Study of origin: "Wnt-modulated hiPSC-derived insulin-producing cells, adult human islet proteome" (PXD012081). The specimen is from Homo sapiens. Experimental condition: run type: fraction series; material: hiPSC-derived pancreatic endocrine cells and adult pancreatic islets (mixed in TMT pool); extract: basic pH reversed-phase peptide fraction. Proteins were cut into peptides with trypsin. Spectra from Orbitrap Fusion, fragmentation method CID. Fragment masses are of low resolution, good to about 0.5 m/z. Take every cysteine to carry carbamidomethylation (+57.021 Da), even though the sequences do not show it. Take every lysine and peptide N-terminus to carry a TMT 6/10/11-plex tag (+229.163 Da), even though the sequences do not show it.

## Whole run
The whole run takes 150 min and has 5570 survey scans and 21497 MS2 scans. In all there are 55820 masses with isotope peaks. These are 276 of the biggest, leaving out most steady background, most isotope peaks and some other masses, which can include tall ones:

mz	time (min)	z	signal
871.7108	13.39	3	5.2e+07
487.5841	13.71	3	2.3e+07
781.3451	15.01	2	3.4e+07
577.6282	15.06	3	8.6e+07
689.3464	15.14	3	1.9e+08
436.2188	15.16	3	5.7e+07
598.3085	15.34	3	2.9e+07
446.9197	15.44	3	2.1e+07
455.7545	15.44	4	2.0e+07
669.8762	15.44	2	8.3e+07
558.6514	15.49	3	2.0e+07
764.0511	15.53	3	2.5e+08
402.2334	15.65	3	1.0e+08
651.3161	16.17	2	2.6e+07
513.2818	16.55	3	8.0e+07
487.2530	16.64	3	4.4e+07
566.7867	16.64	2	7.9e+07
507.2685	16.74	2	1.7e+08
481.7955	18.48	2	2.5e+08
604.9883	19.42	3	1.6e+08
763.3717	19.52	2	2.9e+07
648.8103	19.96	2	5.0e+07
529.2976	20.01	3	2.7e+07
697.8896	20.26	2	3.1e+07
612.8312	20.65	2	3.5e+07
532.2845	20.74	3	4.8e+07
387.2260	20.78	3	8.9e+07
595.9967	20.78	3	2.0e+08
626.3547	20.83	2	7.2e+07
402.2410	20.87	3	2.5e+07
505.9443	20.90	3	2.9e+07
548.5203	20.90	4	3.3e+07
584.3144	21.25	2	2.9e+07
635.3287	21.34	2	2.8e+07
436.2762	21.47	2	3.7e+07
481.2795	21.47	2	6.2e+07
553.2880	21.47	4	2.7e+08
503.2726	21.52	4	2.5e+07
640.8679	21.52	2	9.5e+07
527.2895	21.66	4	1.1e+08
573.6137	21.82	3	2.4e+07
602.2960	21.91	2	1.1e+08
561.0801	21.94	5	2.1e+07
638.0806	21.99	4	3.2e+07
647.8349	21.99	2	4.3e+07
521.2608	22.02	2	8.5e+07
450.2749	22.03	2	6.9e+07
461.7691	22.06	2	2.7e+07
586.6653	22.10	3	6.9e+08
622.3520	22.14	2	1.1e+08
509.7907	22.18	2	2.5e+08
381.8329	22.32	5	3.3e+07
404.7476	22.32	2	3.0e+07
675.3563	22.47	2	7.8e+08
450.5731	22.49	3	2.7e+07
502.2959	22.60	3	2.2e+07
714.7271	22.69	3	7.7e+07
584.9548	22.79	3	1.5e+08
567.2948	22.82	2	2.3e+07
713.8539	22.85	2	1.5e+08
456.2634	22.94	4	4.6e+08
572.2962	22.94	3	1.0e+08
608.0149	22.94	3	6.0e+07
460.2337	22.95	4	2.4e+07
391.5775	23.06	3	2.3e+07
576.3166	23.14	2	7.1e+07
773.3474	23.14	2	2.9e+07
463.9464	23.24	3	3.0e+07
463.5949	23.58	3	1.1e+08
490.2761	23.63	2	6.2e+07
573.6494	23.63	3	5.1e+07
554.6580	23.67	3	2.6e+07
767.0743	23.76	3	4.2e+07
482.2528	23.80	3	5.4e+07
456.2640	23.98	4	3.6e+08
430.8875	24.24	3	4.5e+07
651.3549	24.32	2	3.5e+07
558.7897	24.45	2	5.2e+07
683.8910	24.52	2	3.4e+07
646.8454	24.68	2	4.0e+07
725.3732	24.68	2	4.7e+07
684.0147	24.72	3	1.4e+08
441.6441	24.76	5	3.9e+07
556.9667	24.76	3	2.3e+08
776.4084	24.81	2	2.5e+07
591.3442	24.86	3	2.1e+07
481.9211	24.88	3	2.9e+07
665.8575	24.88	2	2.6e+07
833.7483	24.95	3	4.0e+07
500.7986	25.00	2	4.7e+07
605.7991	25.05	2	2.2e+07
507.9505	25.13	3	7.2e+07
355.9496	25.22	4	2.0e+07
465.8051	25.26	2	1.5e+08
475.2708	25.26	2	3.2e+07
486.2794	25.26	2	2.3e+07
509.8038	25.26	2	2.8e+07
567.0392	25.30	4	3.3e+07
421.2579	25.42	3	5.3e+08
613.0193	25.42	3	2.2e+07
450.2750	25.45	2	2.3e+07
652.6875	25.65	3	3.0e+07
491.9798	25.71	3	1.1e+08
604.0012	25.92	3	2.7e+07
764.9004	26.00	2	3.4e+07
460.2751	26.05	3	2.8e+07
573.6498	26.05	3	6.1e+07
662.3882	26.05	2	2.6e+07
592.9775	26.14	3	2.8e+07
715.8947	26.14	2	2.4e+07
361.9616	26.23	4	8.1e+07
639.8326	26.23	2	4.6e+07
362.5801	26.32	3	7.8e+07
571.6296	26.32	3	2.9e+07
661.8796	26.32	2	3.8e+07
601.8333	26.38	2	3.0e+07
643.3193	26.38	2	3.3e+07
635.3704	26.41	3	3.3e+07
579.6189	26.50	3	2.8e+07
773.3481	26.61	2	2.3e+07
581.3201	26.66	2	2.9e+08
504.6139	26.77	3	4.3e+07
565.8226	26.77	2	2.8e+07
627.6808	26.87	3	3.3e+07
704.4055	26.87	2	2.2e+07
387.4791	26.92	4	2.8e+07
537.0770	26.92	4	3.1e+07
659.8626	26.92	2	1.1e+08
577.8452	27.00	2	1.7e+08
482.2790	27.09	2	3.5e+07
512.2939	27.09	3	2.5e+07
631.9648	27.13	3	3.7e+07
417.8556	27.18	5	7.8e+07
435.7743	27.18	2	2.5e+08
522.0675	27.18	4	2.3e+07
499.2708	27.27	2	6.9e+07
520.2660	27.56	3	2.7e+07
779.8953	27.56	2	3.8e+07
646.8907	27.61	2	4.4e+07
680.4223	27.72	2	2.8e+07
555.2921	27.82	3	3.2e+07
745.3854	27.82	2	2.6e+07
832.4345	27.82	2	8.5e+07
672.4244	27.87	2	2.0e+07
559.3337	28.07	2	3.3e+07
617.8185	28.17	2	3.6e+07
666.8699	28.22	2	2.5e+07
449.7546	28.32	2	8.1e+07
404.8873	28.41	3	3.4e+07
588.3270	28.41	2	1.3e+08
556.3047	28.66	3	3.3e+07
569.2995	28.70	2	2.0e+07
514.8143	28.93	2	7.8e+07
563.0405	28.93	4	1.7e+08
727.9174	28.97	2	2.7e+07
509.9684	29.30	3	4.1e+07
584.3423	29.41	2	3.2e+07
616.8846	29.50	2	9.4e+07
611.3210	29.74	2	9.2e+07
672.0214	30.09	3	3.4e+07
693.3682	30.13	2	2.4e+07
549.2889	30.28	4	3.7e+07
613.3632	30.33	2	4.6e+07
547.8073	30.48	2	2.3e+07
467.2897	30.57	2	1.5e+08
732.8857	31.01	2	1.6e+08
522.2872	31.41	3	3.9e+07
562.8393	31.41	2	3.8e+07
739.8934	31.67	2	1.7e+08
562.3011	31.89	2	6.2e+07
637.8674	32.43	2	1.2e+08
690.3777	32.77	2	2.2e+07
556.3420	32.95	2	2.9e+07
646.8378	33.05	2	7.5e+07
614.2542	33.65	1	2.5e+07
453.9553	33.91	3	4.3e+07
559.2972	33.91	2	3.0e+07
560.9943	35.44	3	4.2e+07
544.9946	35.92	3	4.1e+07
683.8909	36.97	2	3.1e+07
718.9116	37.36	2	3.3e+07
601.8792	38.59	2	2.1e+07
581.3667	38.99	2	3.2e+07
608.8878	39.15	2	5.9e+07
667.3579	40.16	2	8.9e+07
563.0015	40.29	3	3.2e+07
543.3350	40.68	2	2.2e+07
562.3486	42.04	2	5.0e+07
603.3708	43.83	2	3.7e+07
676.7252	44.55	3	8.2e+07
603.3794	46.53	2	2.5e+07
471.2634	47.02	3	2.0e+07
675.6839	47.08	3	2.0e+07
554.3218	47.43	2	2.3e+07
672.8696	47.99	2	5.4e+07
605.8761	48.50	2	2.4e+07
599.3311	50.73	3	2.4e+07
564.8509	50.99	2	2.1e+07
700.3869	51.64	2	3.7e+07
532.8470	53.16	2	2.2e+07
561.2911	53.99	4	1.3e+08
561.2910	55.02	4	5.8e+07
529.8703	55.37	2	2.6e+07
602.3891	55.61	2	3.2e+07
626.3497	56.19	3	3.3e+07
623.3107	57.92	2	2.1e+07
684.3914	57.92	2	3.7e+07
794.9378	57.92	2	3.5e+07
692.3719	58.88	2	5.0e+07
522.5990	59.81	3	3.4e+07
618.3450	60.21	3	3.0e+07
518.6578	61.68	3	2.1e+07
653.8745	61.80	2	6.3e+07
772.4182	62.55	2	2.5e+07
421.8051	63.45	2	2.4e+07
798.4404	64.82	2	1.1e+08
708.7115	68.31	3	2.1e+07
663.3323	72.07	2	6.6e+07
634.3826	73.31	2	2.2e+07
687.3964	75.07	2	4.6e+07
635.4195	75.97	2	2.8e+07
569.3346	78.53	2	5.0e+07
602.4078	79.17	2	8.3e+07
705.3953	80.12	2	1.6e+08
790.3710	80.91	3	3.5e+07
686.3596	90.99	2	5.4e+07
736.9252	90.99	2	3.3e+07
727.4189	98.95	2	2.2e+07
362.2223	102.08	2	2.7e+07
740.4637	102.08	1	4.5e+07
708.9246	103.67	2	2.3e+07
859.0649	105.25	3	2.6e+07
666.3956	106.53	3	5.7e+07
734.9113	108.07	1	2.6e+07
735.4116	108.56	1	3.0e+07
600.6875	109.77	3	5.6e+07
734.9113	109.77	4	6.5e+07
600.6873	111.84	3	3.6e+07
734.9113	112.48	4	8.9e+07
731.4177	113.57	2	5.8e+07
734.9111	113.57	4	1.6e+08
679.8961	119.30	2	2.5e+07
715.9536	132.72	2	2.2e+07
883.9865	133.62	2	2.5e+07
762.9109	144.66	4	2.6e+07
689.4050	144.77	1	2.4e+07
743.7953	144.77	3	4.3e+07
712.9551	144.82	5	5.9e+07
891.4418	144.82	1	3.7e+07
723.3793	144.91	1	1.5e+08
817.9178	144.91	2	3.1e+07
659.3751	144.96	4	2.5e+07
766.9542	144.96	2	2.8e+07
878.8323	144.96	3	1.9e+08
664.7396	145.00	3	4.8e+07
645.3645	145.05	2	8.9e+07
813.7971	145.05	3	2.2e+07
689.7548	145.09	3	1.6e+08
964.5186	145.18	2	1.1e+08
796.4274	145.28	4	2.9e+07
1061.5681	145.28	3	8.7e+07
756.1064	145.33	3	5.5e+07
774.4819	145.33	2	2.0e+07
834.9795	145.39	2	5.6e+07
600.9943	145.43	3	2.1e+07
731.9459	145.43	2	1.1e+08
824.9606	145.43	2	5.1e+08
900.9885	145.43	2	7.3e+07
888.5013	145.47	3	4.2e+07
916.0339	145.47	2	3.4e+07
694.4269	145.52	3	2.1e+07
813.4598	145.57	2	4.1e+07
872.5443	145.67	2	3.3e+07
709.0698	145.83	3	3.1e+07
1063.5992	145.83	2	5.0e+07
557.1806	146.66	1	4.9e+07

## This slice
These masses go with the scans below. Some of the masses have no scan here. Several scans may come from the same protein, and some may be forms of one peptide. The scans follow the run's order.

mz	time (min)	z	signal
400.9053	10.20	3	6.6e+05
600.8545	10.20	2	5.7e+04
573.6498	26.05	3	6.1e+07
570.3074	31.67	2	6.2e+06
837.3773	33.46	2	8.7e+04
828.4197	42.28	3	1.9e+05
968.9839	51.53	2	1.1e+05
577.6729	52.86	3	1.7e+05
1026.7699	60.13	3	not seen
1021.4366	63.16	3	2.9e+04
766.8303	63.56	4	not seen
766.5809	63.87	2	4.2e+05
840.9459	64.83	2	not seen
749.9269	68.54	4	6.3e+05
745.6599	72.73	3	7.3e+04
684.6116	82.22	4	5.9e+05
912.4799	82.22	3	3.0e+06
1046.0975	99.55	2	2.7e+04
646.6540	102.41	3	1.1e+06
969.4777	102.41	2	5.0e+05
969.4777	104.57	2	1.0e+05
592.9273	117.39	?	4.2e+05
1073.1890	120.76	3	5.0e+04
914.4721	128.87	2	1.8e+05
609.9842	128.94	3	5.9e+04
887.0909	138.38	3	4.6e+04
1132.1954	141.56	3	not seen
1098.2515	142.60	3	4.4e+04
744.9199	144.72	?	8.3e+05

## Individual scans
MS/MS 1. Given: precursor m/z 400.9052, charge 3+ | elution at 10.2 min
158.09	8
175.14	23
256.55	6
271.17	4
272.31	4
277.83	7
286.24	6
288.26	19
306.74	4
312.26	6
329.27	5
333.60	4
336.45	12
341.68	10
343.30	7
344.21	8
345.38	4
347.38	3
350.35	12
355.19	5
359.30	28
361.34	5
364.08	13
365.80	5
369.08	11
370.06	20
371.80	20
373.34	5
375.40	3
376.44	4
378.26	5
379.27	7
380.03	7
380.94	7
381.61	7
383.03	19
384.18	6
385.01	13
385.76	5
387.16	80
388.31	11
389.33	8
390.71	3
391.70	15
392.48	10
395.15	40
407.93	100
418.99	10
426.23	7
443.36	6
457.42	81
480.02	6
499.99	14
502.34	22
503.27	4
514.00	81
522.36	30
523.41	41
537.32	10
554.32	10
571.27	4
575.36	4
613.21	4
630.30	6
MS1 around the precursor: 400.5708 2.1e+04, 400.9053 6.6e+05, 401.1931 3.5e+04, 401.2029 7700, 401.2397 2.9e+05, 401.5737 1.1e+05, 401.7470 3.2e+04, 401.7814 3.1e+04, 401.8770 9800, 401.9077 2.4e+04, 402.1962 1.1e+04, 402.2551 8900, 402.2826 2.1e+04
Matches:
  RGQQDVLR	99%
Source protein: Fibrillin-2 (FBN2, P35556)
Marked peaks: 158.09 is y1-NH3, 175.14 is y1, 288.26 is y2, 350.35 is b4++, 387.16 is y3, 388.31 is y3 iso1, 395.15 is parent-H2O+++, 407.93 is b5++, 443.36 is b2, 457.42 is b6++, 502.34 is y4, 503.27 is y4 iso1, 514.00 is b7++, 554.32 is b3-NH3, 571.27 is b3, 630.30 is y5

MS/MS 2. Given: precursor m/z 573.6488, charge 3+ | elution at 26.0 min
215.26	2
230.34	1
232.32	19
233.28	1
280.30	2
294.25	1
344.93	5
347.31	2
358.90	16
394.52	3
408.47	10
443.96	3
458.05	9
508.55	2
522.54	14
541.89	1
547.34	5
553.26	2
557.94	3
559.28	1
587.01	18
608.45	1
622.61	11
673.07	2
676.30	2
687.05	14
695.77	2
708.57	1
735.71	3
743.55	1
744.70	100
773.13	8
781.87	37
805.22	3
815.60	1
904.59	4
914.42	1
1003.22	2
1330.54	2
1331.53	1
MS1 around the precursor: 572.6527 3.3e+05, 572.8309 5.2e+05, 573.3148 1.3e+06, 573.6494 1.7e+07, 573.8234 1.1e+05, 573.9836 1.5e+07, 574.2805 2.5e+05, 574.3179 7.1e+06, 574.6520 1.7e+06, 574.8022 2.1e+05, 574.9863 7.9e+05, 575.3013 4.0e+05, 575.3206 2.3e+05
Matches: unidentified

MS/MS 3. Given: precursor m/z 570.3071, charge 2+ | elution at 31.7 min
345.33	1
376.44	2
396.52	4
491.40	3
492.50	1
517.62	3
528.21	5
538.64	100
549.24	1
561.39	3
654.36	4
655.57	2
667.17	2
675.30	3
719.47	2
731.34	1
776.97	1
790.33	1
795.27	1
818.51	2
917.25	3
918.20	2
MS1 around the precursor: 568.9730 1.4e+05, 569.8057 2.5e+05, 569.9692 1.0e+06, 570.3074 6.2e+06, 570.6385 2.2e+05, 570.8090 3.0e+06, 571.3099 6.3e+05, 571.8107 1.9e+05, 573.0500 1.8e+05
Matches:
  DFVQVM[+15.9949]R	85%
Source protein: DNA-dependent protein kinase catalytic subunit (PRKDC, P78527)
Marked peaks: 561.39 is parent-H2O++, 719.47 is b4, 818.51 is b5

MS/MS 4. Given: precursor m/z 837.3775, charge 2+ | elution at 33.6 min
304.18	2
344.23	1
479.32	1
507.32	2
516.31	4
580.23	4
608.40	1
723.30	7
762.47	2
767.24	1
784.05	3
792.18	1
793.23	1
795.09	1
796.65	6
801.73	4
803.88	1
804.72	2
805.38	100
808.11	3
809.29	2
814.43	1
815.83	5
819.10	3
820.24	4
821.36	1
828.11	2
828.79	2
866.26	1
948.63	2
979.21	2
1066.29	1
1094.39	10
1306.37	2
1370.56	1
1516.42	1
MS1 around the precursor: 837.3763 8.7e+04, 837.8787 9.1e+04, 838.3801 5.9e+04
Matches:
  CNSGFALDM[+15.9949]EER	90%
Source protein: Fibrillin-2 (FBN2, P35556)
Marked peaks: 304.18 is y2, 580.23 is y4, 808.11 is y6, 809.29 is y6 iso1, 828.11 is parent-H2O++, 1094.39 is b8, 1370.56 is b10

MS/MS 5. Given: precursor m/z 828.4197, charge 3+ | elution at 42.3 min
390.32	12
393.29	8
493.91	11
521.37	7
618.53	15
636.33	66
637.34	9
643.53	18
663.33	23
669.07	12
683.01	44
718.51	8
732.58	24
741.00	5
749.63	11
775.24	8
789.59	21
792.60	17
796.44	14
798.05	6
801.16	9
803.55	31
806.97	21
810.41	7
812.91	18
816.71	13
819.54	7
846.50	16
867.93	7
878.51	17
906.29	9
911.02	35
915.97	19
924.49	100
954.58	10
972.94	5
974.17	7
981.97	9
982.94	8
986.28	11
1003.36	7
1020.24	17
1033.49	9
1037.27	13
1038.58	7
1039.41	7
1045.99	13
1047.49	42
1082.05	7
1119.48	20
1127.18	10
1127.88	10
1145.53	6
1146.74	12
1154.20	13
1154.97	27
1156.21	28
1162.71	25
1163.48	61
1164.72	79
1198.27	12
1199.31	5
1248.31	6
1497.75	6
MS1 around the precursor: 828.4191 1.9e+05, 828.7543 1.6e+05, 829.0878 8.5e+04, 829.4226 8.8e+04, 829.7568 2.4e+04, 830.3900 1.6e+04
Matches:
  YQDIEKEVNNESGESQR	99%
Source protein: Cell death regulator Aven (AVEN, Q9NQS1)
Marked peaks: 390.32 is y3, 393.29 is b1, 521.37 is b2, 618.53 is b6++, 636.33 is b3, 637.34 is b3 iso1, 663.33 is y6, 683.01 is b7++, 732.58 is b8++, 775.24 is y7-NH3, 789.59 is b9++, 803.55 is y12++, 846.50 is b10++, 867.93 is y13++, 878.51 is b5, 906.29 is y8, 911.02 is b11++, 924.49 is y14++, 954.58 is b12++, 972.94 is y15-H2O++, 974.17 is b13-H2O++, 981.97 is y15++, 1003.36 is y9-NH3, 1038.58 is b14-H2O++, 1045.99 is y16++, 1047.49 is b14++, 1082.05 is b15-H2O++, 1119.48 is y10, 1154.97 is b16++

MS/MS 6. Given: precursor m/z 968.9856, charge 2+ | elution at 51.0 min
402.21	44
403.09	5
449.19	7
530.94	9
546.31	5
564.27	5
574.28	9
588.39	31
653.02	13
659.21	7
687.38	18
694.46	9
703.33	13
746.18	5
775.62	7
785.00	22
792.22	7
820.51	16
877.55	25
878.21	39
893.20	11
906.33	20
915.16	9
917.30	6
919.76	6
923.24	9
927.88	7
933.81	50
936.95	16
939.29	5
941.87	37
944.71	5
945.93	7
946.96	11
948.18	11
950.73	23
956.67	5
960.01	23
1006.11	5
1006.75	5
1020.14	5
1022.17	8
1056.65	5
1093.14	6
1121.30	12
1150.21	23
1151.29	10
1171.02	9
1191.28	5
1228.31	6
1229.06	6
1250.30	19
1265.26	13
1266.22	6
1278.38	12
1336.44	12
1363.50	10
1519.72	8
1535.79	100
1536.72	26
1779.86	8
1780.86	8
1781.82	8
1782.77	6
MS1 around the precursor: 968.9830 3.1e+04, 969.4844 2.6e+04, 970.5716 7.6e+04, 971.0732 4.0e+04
Matches:
  GDGSLSCNTEIGVGVSR	99%
Source protein: Fibrillin-2 (FBN2, P35556)
Marked peaks: 402.21 is b2, 403.09 is b2 iso1, 546.31 is b4, 574.28 is y6, 659.21 is b5, 687.38 is y7, 746.18 is b6, 878.21 is a7, 906.33 is b7, 917.30 is y9, 960.01 is parent-H2O++, 1020.14 is b8, 1121.30 is b9, 1250.30 is b10, 1278.38 is y12, 1363.50 is b11, 1519.72 is b13, 1535.79 is y15, 1536.72 is y15 iso1

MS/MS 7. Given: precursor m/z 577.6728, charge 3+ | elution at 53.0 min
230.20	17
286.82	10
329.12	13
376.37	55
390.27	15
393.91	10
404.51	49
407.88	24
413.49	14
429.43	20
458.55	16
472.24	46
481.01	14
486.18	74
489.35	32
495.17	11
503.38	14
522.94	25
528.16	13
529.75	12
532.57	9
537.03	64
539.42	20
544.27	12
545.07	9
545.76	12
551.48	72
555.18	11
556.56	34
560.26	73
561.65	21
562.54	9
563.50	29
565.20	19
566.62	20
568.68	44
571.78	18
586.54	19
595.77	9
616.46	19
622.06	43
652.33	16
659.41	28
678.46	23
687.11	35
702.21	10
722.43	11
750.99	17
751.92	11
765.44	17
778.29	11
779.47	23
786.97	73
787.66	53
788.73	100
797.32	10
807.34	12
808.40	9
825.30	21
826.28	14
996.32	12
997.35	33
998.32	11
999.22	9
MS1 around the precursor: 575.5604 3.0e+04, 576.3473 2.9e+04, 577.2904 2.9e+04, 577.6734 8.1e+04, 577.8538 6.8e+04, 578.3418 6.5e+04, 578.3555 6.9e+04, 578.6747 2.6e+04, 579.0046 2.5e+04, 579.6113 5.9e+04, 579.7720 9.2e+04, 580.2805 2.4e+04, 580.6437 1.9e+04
Matches:
  EGRLEEEVALK	99%
Source protein: Serine/threonine-protein phosphatase 2B catalytic subunit gamma isoform (PPP3CC, P48454)
Marked peaks: 286.82 is b3++, 376.37 is y1, 407.88 is b5++, 472.24 is b6++, 489.35 is y2, 537.03 is b7++, 544.27 is a3, 560.26 is y3, 586.54 is b8++, 622.06 is b9++, 659.41 is y4, 687.11 is y10++, 788.73 is y5

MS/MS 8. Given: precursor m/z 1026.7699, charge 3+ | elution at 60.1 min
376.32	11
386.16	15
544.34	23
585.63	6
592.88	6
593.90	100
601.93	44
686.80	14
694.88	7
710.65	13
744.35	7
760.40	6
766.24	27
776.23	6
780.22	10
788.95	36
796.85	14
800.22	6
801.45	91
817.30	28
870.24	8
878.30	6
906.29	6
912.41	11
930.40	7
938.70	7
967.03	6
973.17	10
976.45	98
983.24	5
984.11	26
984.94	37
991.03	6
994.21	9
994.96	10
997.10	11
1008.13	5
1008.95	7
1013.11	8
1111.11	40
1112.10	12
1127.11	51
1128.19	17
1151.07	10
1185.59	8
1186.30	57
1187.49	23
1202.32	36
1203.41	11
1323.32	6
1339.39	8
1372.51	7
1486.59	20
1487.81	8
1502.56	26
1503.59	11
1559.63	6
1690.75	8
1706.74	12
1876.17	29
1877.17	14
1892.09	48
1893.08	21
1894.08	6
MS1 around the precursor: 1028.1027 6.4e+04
Matches: unassigned

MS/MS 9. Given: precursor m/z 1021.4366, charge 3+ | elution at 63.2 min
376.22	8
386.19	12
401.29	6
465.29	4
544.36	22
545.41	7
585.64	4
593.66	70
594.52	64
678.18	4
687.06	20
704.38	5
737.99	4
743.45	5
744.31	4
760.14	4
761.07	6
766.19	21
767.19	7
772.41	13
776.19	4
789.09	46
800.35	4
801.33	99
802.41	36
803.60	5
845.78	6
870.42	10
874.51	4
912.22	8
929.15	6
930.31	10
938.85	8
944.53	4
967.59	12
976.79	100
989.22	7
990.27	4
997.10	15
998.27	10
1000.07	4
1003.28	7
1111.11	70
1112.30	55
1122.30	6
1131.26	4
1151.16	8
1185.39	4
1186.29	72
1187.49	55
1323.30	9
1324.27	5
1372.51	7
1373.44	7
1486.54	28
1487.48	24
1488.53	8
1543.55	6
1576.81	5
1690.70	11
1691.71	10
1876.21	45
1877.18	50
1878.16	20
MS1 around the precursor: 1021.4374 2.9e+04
Matches:
  SECCCANPDYGFGEPCQPCPAK	99%
Source protein: Fibrillin-2 (FBN2, P35556)
Marked peaks: 376.22 is y1, 401.29 is y5++, 465.29 is y6++, 544.36 is y3, 593.66 is y8++, 687.06 is y10++, 704.38 is y4, 760.14 is y11++, 766.19 is b4, 767.19 is b4 iso1, 772.41 is b11++, 789.09 is y12++, 801.33 is y5, 802.41 is y5 iso1, 845.78 is b12++, 870.42 is y13++, 874.51 is b13++, 930.31 is b14-H2O++ or b14-NH3++, 938.85 is b14++, 967.59 is y15-H2O++, 976.79 is y15++, 997.10 is b6, 998.27 is b6 iso1, 1111.11 is b7, 1112.30 is b7 iso1, 1122.30 is b17-H2O++, 1131.26 is b17++, 1186.29 is y8, 1323.30 is b9, 1324.27 is b9 iso1, 1372.51 is y10, 1486.54 is b10, 1487.48 is b10 iso1, 1543.55 is b11, 1576.81 is y12, 1690.70 is b12, 1691.71 is b12 iso1

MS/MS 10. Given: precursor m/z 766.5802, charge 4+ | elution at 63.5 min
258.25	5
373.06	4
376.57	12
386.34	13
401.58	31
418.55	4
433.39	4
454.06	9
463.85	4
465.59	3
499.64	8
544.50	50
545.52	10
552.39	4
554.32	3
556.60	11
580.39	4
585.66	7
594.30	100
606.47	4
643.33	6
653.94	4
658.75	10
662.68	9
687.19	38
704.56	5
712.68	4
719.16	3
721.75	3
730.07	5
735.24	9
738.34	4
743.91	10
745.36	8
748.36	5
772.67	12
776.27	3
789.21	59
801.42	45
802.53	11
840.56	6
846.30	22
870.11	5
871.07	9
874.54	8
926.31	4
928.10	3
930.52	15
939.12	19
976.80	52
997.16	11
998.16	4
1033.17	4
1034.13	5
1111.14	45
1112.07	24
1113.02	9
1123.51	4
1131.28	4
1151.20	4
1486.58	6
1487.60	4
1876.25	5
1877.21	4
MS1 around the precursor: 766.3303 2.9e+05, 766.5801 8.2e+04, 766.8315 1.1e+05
Compared with scan 9, this peptide measures about 1.00 Da heavier. The peaks in common include scan 9's b14++, y1, y3, y4, y5, y5++, y12++ and y15++.
Matches:
  SECCCANPDYGFGEPCQ[+0.9840]PCPAK	70%
  SECCCANPDYGFGEPCQPCPAK with an M+1 precursor	15%
Deamidation and a 13C precursor both add about 1 Da.
Source protein: Fibrillin-2 (FBN2, P35556)
Marked peaks, taking the likeliest candidate: 376.57 is y1, 401.58 is y5++, 544.50 is y3, 545.52 is y3 iso1, 556.60 is b7++, 594.30 is y8++, 606.47 is b3, 658.75 is y9++, 704.56 is y4, 738.34 is a4, 743.91 is b10++, 748.36 is b4-H2O, 772.67 is b11++, 789.21 is y12++, 801.42 is y5, 802.53 is y5 iso1, 846.30 is b12++, 871.07 is y13++, 874.54 is b13++, 926.31 is b5, 930.52 is y6, 939.12 is b14++, 976.80 is y15++, 997.16 is b6, 998.16 is b6 iso1, 1034.13 is y16++, 1111.14 is b7, 1112.07 is b7 iso1, 1486.58 is b10, 1487.60 is b10 iso1

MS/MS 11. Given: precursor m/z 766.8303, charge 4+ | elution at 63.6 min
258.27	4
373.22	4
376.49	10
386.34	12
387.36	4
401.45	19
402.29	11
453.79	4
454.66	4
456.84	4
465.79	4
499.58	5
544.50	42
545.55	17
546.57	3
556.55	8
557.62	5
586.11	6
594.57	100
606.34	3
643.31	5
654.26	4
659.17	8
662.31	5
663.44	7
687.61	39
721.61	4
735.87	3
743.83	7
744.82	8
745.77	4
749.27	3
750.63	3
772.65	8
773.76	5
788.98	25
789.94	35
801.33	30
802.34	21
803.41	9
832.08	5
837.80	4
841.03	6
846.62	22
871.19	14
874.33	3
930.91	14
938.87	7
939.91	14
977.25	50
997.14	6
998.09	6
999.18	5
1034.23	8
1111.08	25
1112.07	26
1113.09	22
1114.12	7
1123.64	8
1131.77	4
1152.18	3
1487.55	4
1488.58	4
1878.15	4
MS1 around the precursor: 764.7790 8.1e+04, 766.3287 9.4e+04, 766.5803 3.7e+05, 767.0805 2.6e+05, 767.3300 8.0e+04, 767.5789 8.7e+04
Matches:
  SECCCANPDYGFGEPCQ[+0.9840]PCPAK with an M+1 precursor	85%
  SECCCANPDYGFGEPCQPCPAK with an M+2 precursor	5%
Deamidation and a 13C precursor both add about 1 Da.
Source protein: Fibrillin-2 (FBN2, P35556)
Marked peaks, taking the likeliest candidate: 376.49 is y1, 401.45 is y5++, 465.79 is y6++, 544.50 is y3, 545.55 is y3 iso1, 594.57 is y8++, 606.34 is b3, 659.17 is y9++, 687.61 is y10++, 772.65 is b11++, 801.33 is y5, 871.19 is y13++, 977.25 is y15++, 1034.23 is y16++

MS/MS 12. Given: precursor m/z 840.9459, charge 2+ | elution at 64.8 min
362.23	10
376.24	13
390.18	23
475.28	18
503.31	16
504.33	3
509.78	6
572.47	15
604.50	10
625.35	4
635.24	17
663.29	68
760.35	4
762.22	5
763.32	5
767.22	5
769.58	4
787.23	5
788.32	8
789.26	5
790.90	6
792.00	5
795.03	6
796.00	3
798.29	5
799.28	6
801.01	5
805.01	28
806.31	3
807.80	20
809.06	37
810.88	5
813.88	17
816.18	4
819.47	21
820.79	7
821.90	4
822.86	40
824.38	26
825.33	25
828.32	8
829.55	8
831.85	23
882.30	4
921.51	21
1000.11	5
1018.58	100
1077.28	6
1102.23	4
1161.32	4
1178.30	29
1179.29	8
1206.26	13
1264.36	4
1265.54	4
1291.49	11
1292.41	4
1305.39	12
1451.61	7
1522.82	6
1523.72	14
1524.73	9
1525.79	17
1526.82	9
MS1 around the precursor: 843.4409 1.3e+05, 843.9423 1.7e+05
Matches:
  CICPPGYEVK	99%
Source protein: Fibrillin-2 (FBN2, P35556)
Marked peaks: 362.23 is a1, 376.24 is y1, 390.18 is b1, 475.28 is y2 or a2, 503.31 is b2, 504.33 is b2 iso1, 509.78 is y7++, 604.50 is y3, 635.24 is a3, 663.29 is b3, 760.35 is b4, 767.22 is y4, 806.31 is y5-H2O, 824.38 is y5, 831.85 is parent-H2O++, 921.51 is y6, 1018.58 is y7, 1077.28 is b7, 1206.26 is b8, 1291.49 is y9, 1292.41 is y9 iso1, 1305.39 is b9

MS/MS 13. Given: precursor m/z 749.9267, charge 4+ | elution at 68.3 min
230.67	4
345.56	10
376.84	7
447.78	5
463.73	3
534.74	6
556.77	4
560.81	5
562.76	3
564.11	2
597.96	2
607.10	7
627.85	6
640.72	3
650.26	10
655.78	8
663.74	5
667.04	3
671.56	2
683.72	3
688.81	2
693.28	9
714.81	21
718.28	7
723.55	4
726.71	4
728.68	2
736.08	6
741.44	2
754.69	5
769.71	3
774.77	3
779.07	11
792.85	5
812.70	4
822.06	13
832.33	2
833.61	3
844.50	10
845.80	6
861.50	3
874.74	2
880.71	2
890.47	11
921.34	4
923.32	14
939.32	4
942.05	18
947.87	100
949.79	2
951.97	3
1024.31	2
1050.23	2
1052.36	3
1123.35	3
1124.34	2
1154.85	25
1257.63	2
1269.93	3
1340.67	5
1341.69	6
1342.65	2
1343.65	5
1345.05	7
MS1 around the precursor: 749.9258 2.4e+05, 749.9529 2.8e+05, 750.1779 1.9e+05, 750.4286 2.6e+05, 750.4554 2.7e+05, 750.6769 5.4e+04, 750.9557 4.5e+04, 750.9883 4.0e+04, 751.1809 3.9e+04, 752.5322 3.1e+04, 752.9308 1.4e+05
Matches:
  VSSTGLSLKKEEEEEEASK	99%
Source protein: Alpha-internexin (INA, Q16352)
Marked peaks: 779.07 is b15+++, 822.06 is b16+++, 861.50 is b7, 890.47 is y18+++, 921.34 is y6

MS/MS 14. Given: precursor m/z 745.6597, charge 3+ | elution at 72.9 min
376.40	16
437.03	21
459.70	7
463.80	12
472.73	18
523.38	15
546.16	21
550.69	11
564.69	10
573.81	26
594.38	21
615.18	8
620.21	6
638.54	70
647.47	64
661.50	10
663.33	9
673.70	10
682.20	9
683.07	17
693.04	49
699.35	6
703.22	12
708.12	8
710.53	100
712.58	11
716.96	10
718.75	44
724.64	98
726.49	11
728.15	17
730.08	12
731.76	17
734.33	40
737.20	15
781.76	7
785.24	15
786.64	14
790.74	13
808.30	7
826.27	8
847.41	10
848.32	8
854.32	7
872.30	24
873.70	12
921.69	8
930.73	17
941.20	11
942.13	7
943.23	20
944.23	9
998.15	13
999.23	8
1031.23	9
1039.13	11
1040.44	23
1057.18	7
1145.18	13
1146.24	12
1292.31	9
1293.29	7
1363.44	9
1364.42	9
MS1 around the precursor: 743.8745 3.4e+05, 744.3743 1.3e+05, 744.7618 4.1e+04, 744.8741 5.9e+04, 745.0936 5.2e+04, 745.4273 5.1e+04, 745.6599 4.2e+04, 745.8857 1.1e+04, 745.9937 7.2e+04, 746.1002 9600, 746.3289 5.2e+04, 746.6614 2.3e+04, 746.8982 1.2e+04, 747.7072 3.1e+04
Matches:
  CLCYDGFM[+15.9949]ASM[+31.9898]DMK	50%
  CLCYDGFM[+15.9949]ASMDM[+31.9898]K	40%
Same sequence; the site is what is uncertain.
Source protein: Fibrillin-2 (FBN2, P35556)
Marked peaks, taking the likeliest candidate: 376.40 is y1, 546.16 is y7++, 647.47 is y9++, 663.33 is b3, 682.20 is b9++, 785.24 is y4, 786.64 is y11++, 808.30 is b4-H2O, 826.27 is b4, 854.32 is y5-H2O, 872.30 is y5, 930.73 is b13++, 941.20 is b5, 942.13 is b5 iso1, 943.23 is y6, 944.23 is y6 iso1, 998.15 is b6, 999.23 is b6 iso1, 1292.31 is b8, 1293.29 is b8 iso1, 1363.44 is b9, 1364.42 is b9 iso1

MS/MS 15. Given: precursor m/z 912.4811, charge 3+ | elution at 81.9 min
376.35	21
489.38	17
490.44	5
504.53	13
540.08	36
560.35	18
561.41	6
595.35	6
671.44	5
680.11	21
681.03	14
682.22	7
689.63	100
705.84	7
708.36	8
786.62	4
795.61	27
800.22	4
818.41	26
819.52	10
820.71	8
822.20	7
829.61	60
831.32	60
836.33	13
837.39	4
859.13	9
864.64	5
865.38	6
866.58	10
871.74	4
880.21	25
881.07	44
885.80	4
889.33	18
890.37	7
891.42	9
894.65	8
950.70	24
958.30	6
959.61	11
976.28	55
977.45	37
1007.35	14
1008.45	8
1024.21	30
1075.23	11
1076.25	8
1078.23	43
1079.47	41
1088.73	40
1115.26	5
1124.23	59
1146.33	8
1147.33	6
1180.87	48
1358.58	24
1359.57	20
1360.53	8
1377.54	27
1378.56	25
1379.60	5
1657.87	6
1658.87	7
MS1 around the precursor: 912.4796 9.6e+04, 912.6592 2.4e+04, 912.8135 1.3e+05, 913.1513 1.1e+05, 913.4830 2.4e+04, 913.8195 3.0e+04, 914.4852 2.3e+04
Matches:
  VHELQGNAPSDPDAVSAEEALK	99%
Source protein: Elongator complex protein 1 (ELP1, O95163)
Marked peaks: 376.35 is y1, 489.38 is y2, 490.44 is y2 iso1, 504.53 is b7++, 540.08 is b8++, 560.35 is y3, 561.41 is y3 iso1, 595.35 is b3, 680.11 is y11++ or b11-H2O++, 689.63 is b11++ or y4, 708.36 is b4, 795.61 is b13++, 800.22 is y5-H2O, 818.41 is y5, 819.52 is y5 iso1, 829.61 is y14++, 831.32 is b14++, 836.33 is b5, 837.39 is b5 iso1, 864.64 is y15++, 880.21 is b15++, 889.33 is y6, 890.37 is y6 iso1, 950.70 is y17++ or b17-H2O++, 958.30 is y7-H2O, 959.61 is b17++, 976.28 is y7, 977.45 is y7 iso1, 1007.35 is b7, 1008.45 is b7 iso1, 1024.21 is b18++, 1075.23 is y8, 1076.25 is y8 iso1, 1078.23 is b8, 1088.73 is b19++, 1124.23 is b20++, 1146.33 is y9, 1147.33 is y9 iso1, 1180.87 is b21++, 1358.58 is y11, 1359.57 is y11 iso1, 1377.54 is b11, 1378.56 is b11 iso1, 1657.87 is y14, 1658.87 is y14 iso1

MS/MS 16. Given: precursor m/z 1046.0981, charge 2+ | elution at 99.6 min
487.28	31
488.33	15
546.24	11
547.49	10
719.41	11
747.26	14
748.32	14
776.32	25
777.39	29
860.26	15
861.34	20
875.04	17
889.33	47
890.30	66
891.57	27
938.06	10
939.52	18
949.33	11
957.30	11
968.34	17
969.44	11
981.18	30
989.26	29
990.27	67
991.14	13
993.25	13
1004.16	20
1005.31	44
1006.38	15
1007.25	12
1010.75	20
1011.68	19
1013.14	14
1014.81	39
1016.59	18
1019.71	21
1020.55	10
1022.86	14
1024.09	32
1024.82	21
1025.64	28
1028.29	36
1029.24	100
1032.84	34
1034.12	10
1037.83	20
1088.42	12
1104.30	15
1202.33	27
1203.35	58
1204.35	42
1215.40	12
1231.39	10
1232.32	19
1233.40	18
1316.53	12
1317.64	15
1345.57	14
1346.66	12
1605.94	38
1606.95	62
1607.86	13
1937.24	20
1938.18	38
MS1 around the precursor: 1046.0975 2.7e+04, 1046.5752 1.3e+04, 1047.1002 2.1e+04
Matches: none found

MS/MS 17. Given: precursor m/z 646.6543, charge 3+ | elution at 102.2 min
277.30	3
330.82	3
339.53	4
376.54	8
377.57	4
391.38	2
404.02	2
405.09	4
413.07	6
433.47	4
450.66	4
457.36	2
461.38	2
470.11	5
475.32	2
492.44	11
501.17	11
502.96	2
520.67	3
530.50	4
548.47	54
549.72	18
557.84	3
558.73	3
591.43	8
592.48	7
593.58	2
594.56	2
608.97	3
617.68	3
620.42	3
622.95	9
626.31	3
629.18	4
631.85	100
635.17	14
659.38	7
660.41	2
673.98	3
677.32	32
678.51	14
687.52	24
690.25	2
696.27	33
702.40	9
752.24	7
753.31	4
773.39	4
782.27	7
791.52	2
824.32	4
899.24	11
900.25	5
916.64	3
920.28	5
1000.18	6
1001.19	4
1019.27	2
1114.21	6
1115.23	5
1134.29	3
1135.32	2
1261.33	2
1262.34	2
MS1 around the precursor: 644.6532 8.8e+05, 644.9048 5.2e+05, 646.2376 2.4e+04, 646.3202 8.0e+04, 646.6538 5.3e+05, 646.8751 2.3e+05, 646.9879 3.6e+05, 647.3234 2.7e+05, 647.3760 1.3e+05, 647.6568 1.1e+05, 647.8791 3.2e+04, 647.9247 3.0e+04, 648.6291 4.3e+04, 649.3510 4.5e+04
Matches:
  QSFCFTNFEN[+0.9840]GK	98%
Source protein: Fibrillin-2 (FBN2, P35556)
Marked peaks: 501.17 is b6++, 548.47 is y3, 557.84 is b7++, 659.38 is y4-H2O, 660.41 is y4-H2O iso1, 673.98 is y9++, 677.32 is y4, 678.51 is y4 iso1, 696.27 is b9++, 752.24 is b4, 824.32 is y5, 899.24 is b5, 900.25 is b5 iso1

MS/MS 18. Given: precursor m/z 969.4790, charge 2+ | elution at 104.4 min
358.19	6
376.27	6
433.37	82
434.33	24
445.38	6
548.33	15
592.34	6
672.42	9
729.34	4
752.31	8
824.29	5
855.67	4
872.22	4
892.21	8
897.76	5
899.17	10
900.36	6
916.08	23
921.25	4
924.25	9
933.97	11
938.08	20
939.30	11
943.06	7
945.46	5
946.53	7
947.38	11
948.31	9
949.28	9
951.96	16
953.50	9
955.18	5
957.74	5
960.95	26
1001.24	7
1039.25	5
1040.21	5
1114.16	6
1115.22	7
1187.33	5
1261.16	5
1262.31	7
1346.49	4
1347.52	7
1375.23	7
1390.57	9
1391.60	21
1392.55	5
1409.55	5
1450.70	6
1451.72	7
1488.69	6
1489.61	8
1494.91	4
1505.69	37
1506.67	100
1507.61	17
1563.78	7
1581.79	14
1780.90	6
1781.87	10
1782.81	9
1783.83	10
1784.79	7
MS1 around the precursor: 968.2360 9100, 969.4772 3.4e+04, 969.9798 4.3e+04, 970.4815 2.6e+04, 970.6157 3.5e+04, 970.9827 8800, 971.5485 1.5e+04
The same neutral mass as scan 17, in a different charge state, but 2 min later. The peaks in common include scan 17's b4, b5, y3 and y5.
Matches:
  QSFCFTNFEN[+0.9840]GK	99%
Source protein: Fibrillin-2 (FBN2, P35556)
Marked peaks: 376.27 is y1, 433.37 is y2, 434.33 is y2 iso1, 445.38 is b2, 548.33 is y3, 592.34 is b3, 752.31 is b4, 824.29 is y5, 899.17 is b5, 900.36 is b5 iso1, 1346.49 is y9, 1390.57 is b9, 1488.69 is b10-NH3, 1505.69 is b10, 1563.78 is y11-NH3

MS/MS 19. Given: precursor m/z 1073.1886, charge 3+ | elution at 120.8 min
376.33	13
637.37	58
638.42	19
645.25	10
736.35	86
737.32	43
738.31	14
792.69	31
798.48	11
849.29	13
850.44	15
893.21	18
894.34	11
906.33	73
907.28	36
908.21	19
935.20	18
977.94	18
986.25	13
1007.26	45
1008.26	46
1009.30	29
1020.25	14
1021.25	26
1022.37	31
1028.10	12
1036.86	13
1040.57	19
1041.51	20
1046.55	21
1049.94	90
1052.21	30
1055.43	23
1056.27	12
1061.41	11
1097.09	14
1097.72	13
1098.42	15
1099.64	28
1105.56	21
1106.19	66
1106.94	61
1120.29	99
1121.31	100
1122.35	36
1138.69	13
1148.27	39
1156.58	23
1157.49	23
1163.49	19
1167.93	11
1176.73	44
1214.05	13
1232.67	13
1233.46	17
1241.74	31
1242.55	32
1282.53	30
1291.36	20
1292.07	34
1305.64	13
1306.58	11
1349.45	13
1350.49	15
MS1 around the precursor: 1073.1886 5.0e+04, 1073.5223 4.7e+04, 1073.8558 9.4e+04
Matches:
  TGPCFTQ[+0.9840]VNNQM[+15.9949]CQGQLTGIVCTK	45%
  TGPCFTQVNN[+0.9840]QM[+15.9949]CQGQLTGIVCTK	15%
  TGPCFTQVN[+0.9840]NQM[+15.9949]CQGQLTGIVCTK	10%
Same sequence; the site is what is uncertain.
Source protein: Fibrillin-2 (FBN2, P35556), if the peptide is right
Marked peaks, taking the likeliest candidate: 376.33 is y1, 637.37 is y3, 638.42 is y3 iso1, 645.25 is b4, 736.35 is y4, 737.32 is y4 iso1, 849.29 is y5, 893.21 is b6, 894.34 is b6 iso1, 906.33 is y6, 907.28 is y6 iso1, 935.20 is y14++, 1007.26 is y7, 1022.37 is b7, 1049.94 is b16++, 1097.09 is b17-H2O++, 1098.42 is y17++, 1106.19 is b17++, 1120.29 is y8, 1121.31 is b8, 1122.35 is b8 iso1, 1156.58 is b18++, 1163.49 is y18++, 1232.67 is b20-H2O++, 1241.74 is b20++, 1291.36 is b21++, 1305.64 is y10, 1306.58 is y10 iso1, 1349.45 is b10

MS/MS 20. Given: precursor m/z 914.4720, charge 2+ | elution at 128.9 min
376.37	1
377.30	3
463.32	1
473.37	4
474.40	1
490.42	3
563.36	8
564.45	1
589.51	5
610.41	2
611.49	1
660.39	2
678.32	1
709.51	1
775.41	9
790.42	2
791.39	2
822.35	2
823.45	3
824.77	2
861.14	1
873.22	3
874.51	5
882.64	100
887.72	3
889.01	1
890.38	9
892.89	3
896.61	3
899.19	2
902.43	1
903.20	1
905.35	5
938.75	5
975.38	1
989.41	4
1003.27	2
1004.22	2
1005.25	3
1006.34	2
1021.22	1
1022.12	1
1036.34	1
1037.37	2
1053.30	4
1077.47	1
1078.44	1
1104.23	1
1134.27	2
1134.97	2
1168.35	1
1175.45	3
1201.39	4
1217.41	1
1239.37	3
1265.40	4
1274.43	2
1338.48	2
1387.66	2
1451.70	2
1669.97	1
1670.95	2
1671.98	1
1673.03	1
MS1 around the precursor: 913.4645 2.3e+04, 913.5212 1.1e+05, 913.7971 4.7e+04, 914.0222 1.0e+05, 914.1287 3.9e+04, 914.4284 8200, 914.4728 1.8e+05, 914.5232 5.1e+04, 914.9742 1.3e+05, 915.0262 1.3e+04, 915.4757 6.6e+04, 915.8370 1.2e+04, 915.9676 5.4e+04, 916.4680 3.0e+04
Matches:
  FLVADDIM[+15.9949]DSSLTR	99%
Source protein: Farnesyl pyrophosphate synthase (FDPS, P14324)
Marked peaks: 377.30 is b1, 490.42 is b2, 563.36 is y5, 564.45 is y5 iso1, 589.51 is b3, 775.41 is b5, 890.38 is b6, 905.35 is parent-H2O++, 1053.30 is y9, 1239.37 is y11, 1265.40 is b9

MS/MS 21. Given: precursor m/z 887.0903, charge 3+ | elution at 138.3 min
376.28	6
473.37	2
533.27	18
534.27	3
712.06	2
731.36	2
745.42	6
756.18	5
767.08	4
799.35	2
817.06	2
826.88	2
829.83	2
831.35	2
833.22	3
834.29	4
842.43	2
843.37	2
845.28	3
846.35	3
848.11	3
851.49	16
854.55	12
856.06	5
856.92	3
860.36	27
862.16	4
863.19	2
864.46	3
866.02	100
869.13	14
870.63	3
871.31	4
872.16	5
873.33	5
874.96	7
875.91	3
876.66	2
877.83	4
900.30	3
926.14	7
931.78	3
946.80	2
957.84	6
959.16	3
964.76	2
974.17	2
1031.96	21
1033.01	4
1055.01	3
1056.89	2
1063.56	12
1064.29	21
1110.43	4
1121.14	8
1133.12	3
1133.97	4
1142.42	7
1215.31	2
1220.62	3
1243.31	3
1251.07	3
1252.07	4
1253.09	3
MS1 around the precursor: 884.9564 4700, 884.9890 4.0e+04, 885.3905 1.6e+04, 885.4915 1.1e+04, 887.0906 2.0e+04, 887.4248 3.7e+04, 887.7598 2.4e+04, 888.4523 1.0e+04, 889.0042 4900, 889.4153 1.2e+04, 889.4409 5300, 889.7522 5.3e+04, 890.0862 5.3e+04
Matches:
  STDPDRFQVM[+15.9949]FCYFEDK	90%
Source protein: Phosphatidylinositol 4-kinase alpha (PI4KA, P42356)
Marked peaks: 376.28 is y1, 533.27 is b3, 534.27 is b3 iso1, 745.42 is b5, 1064.29 is y14++

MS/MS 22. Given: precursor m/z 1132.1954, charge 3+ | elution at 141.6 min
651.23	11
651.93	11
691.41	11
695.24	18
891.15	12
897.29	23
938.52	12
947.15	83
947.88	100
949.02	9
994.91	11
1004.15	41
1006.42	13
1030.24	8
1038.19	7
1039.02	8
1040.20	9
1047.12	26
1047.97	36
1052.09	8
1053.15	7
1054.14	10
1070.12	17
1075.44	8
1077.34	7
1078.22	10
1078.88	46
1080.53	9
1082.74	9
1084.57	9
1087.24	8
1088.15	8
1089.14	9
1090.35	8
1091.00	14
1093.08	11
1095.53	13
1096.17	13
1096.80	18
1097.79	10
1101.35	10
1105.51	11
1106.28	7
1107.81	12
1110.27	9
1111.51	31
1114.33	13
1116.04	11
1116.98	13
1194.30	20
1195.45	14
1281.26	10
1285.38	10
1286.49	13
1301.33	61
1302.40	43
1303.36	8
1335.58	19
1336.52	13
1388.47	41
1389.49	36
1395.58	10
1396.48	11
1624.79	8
Matches: unidentified

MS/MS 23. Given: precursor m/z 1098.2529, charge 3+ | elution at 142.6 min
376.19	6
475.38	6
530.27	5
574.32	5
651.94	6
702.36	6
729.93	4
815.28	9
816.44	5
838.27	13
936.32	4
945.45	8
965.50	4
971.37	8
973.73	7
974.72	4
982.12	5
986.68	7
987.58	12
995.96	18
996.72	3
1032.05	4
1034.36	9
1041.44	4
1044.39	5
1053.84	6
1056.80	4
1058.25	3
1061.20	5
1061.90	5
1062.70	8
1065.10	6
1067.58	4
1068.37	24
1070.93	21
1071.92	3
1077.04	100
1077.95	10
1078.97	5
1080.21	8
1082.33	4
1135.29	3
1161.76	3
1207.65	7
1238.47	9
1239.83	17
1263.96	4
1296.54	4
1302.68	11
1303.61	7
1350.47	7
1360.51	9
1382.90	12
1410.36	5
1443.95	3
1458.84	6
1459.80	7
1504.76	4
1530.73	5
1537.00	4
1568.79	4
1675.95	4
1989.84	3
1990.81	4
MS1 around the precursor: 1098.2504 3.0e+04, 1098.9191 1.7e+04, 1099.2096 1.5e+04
Matches:
  GGADRIELCSGLSEGGTTPSM[+15.9949]GVLQVVK	99%
Source protein: Copper homeostasis protein cutC homolog (CUTC, Q9NTM9)
Marked peaks: 376.19 is y1, 530.27 is b4, 574.32 is y3, 729.93 is b12++, 815.28 is y5, 816.44 is y5 iso1, 838.27 is b14++, 936.32 is b17-H2O++, 945.45 is b17++, 965.50 is y17-H2O++, 971.37 is y7, 995.96 is b18++, 1041.44 is b8, 1044.39 is b19++, 1238.47 is y22-H2O++, 1239.83 is b23++, 1302.68 is y10, 1303.61 is y10 iso1, 1360.51 is b25++, 1504.76 is y12

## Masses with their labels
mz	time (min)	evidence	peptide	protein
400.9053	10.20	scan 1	RGQQDVLR	FBN2
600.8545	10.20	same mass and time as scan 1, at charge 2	RGQQDVLR	FBN2
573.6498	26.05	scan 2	unlabelled	-
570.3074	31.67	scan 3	DFVQVM[+15.9949]R	PRKDC
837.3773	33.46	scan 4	CNSGFALDM[+15.9949]EER	FBN2
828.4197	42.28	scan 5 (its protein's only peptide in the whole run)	YQDIEKEVNNESGESQR	AVEN (rests on one peptide)
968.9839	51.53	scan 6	GDGSLSCNTEIGVGVSR	FBN2
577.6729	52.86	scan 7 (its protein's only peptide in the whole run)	EGRLEEEVALK	PPP3CC (rests on one peptide)
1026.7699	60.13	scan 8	unlabelled	-
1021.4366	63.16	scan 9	SECCCANPDYGFGEPCQPCPAK	FBN2
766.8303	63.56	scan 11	SECCCANPDYGFGEPCQ[+0.9840]PCPAK with an M+1 precursor	FBN2
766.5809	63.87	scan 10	SECCCANPDYGFGEPCQ[+0.9840]PCPAK (uncertain)	FBN2
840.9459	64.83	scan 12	CICPPGYEVK	FBN2
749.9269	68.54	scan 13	VSSTGLSLKKEEEEEEASK	INA
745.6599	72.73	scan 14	CLCYDGFM[+15.9949]ASM[+31.9898]DMK (site uncertain)	FBN2
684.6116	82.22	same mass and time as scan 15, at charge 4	VHELQGNAPSDPDAVSAEEALK	ELP1
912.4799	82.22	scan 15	VHELQGNAPSDPDAVSAEEALK	ELP1
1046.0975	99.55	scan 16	unlabelled	-
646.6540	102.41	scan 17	QSFCFTNFEN[+0.9840]GK	FBN2
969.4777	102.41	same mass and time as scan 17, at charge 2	QSFCFTNFEN[+0.9840]GK	FBN2
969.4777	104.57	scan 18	QSFCFTNFEN[+0.9840]GK	FBN2
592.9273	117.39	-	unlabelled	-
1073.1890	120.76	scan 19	TGPCFTQ[+0.9840]VNNQM[+15.9949]CQGQLTGIVCTK (only a guess)	FBN2, if the peptide is right
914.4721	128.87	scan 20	FLVADDIM[+15.9949]DSSLTR	FDPS
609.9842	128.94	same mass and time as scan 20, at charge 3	FLVADDIM[+15.9949]DSSLTR	FDPS
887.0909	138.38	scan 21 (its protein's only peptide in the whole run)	STDPDRFQVM[+15.9949]FCYFEDK	PI4KA (rests on one peptide)
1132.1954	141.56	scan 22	unlabelled	-
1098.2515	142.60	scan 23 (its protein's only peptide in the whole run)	GGADRIELCSGLSEGGTTPSM[+15.9949]GVLQVVK	CUTC (rests on one peptide)
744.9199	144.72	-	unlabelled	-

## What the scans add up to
- Scans 1, 4, 6, 9, 10, 11, 12, 14, 17 and 18: 7 peptides of Fibrillin-2 (FBN2, P35556). These scans cover residues 77-84, 726-747, 1100-1111, 1308-1321, 1587-1603, 2041-2050 and 2101-2112 of its 2912 residues. Scan 19 may belong here too.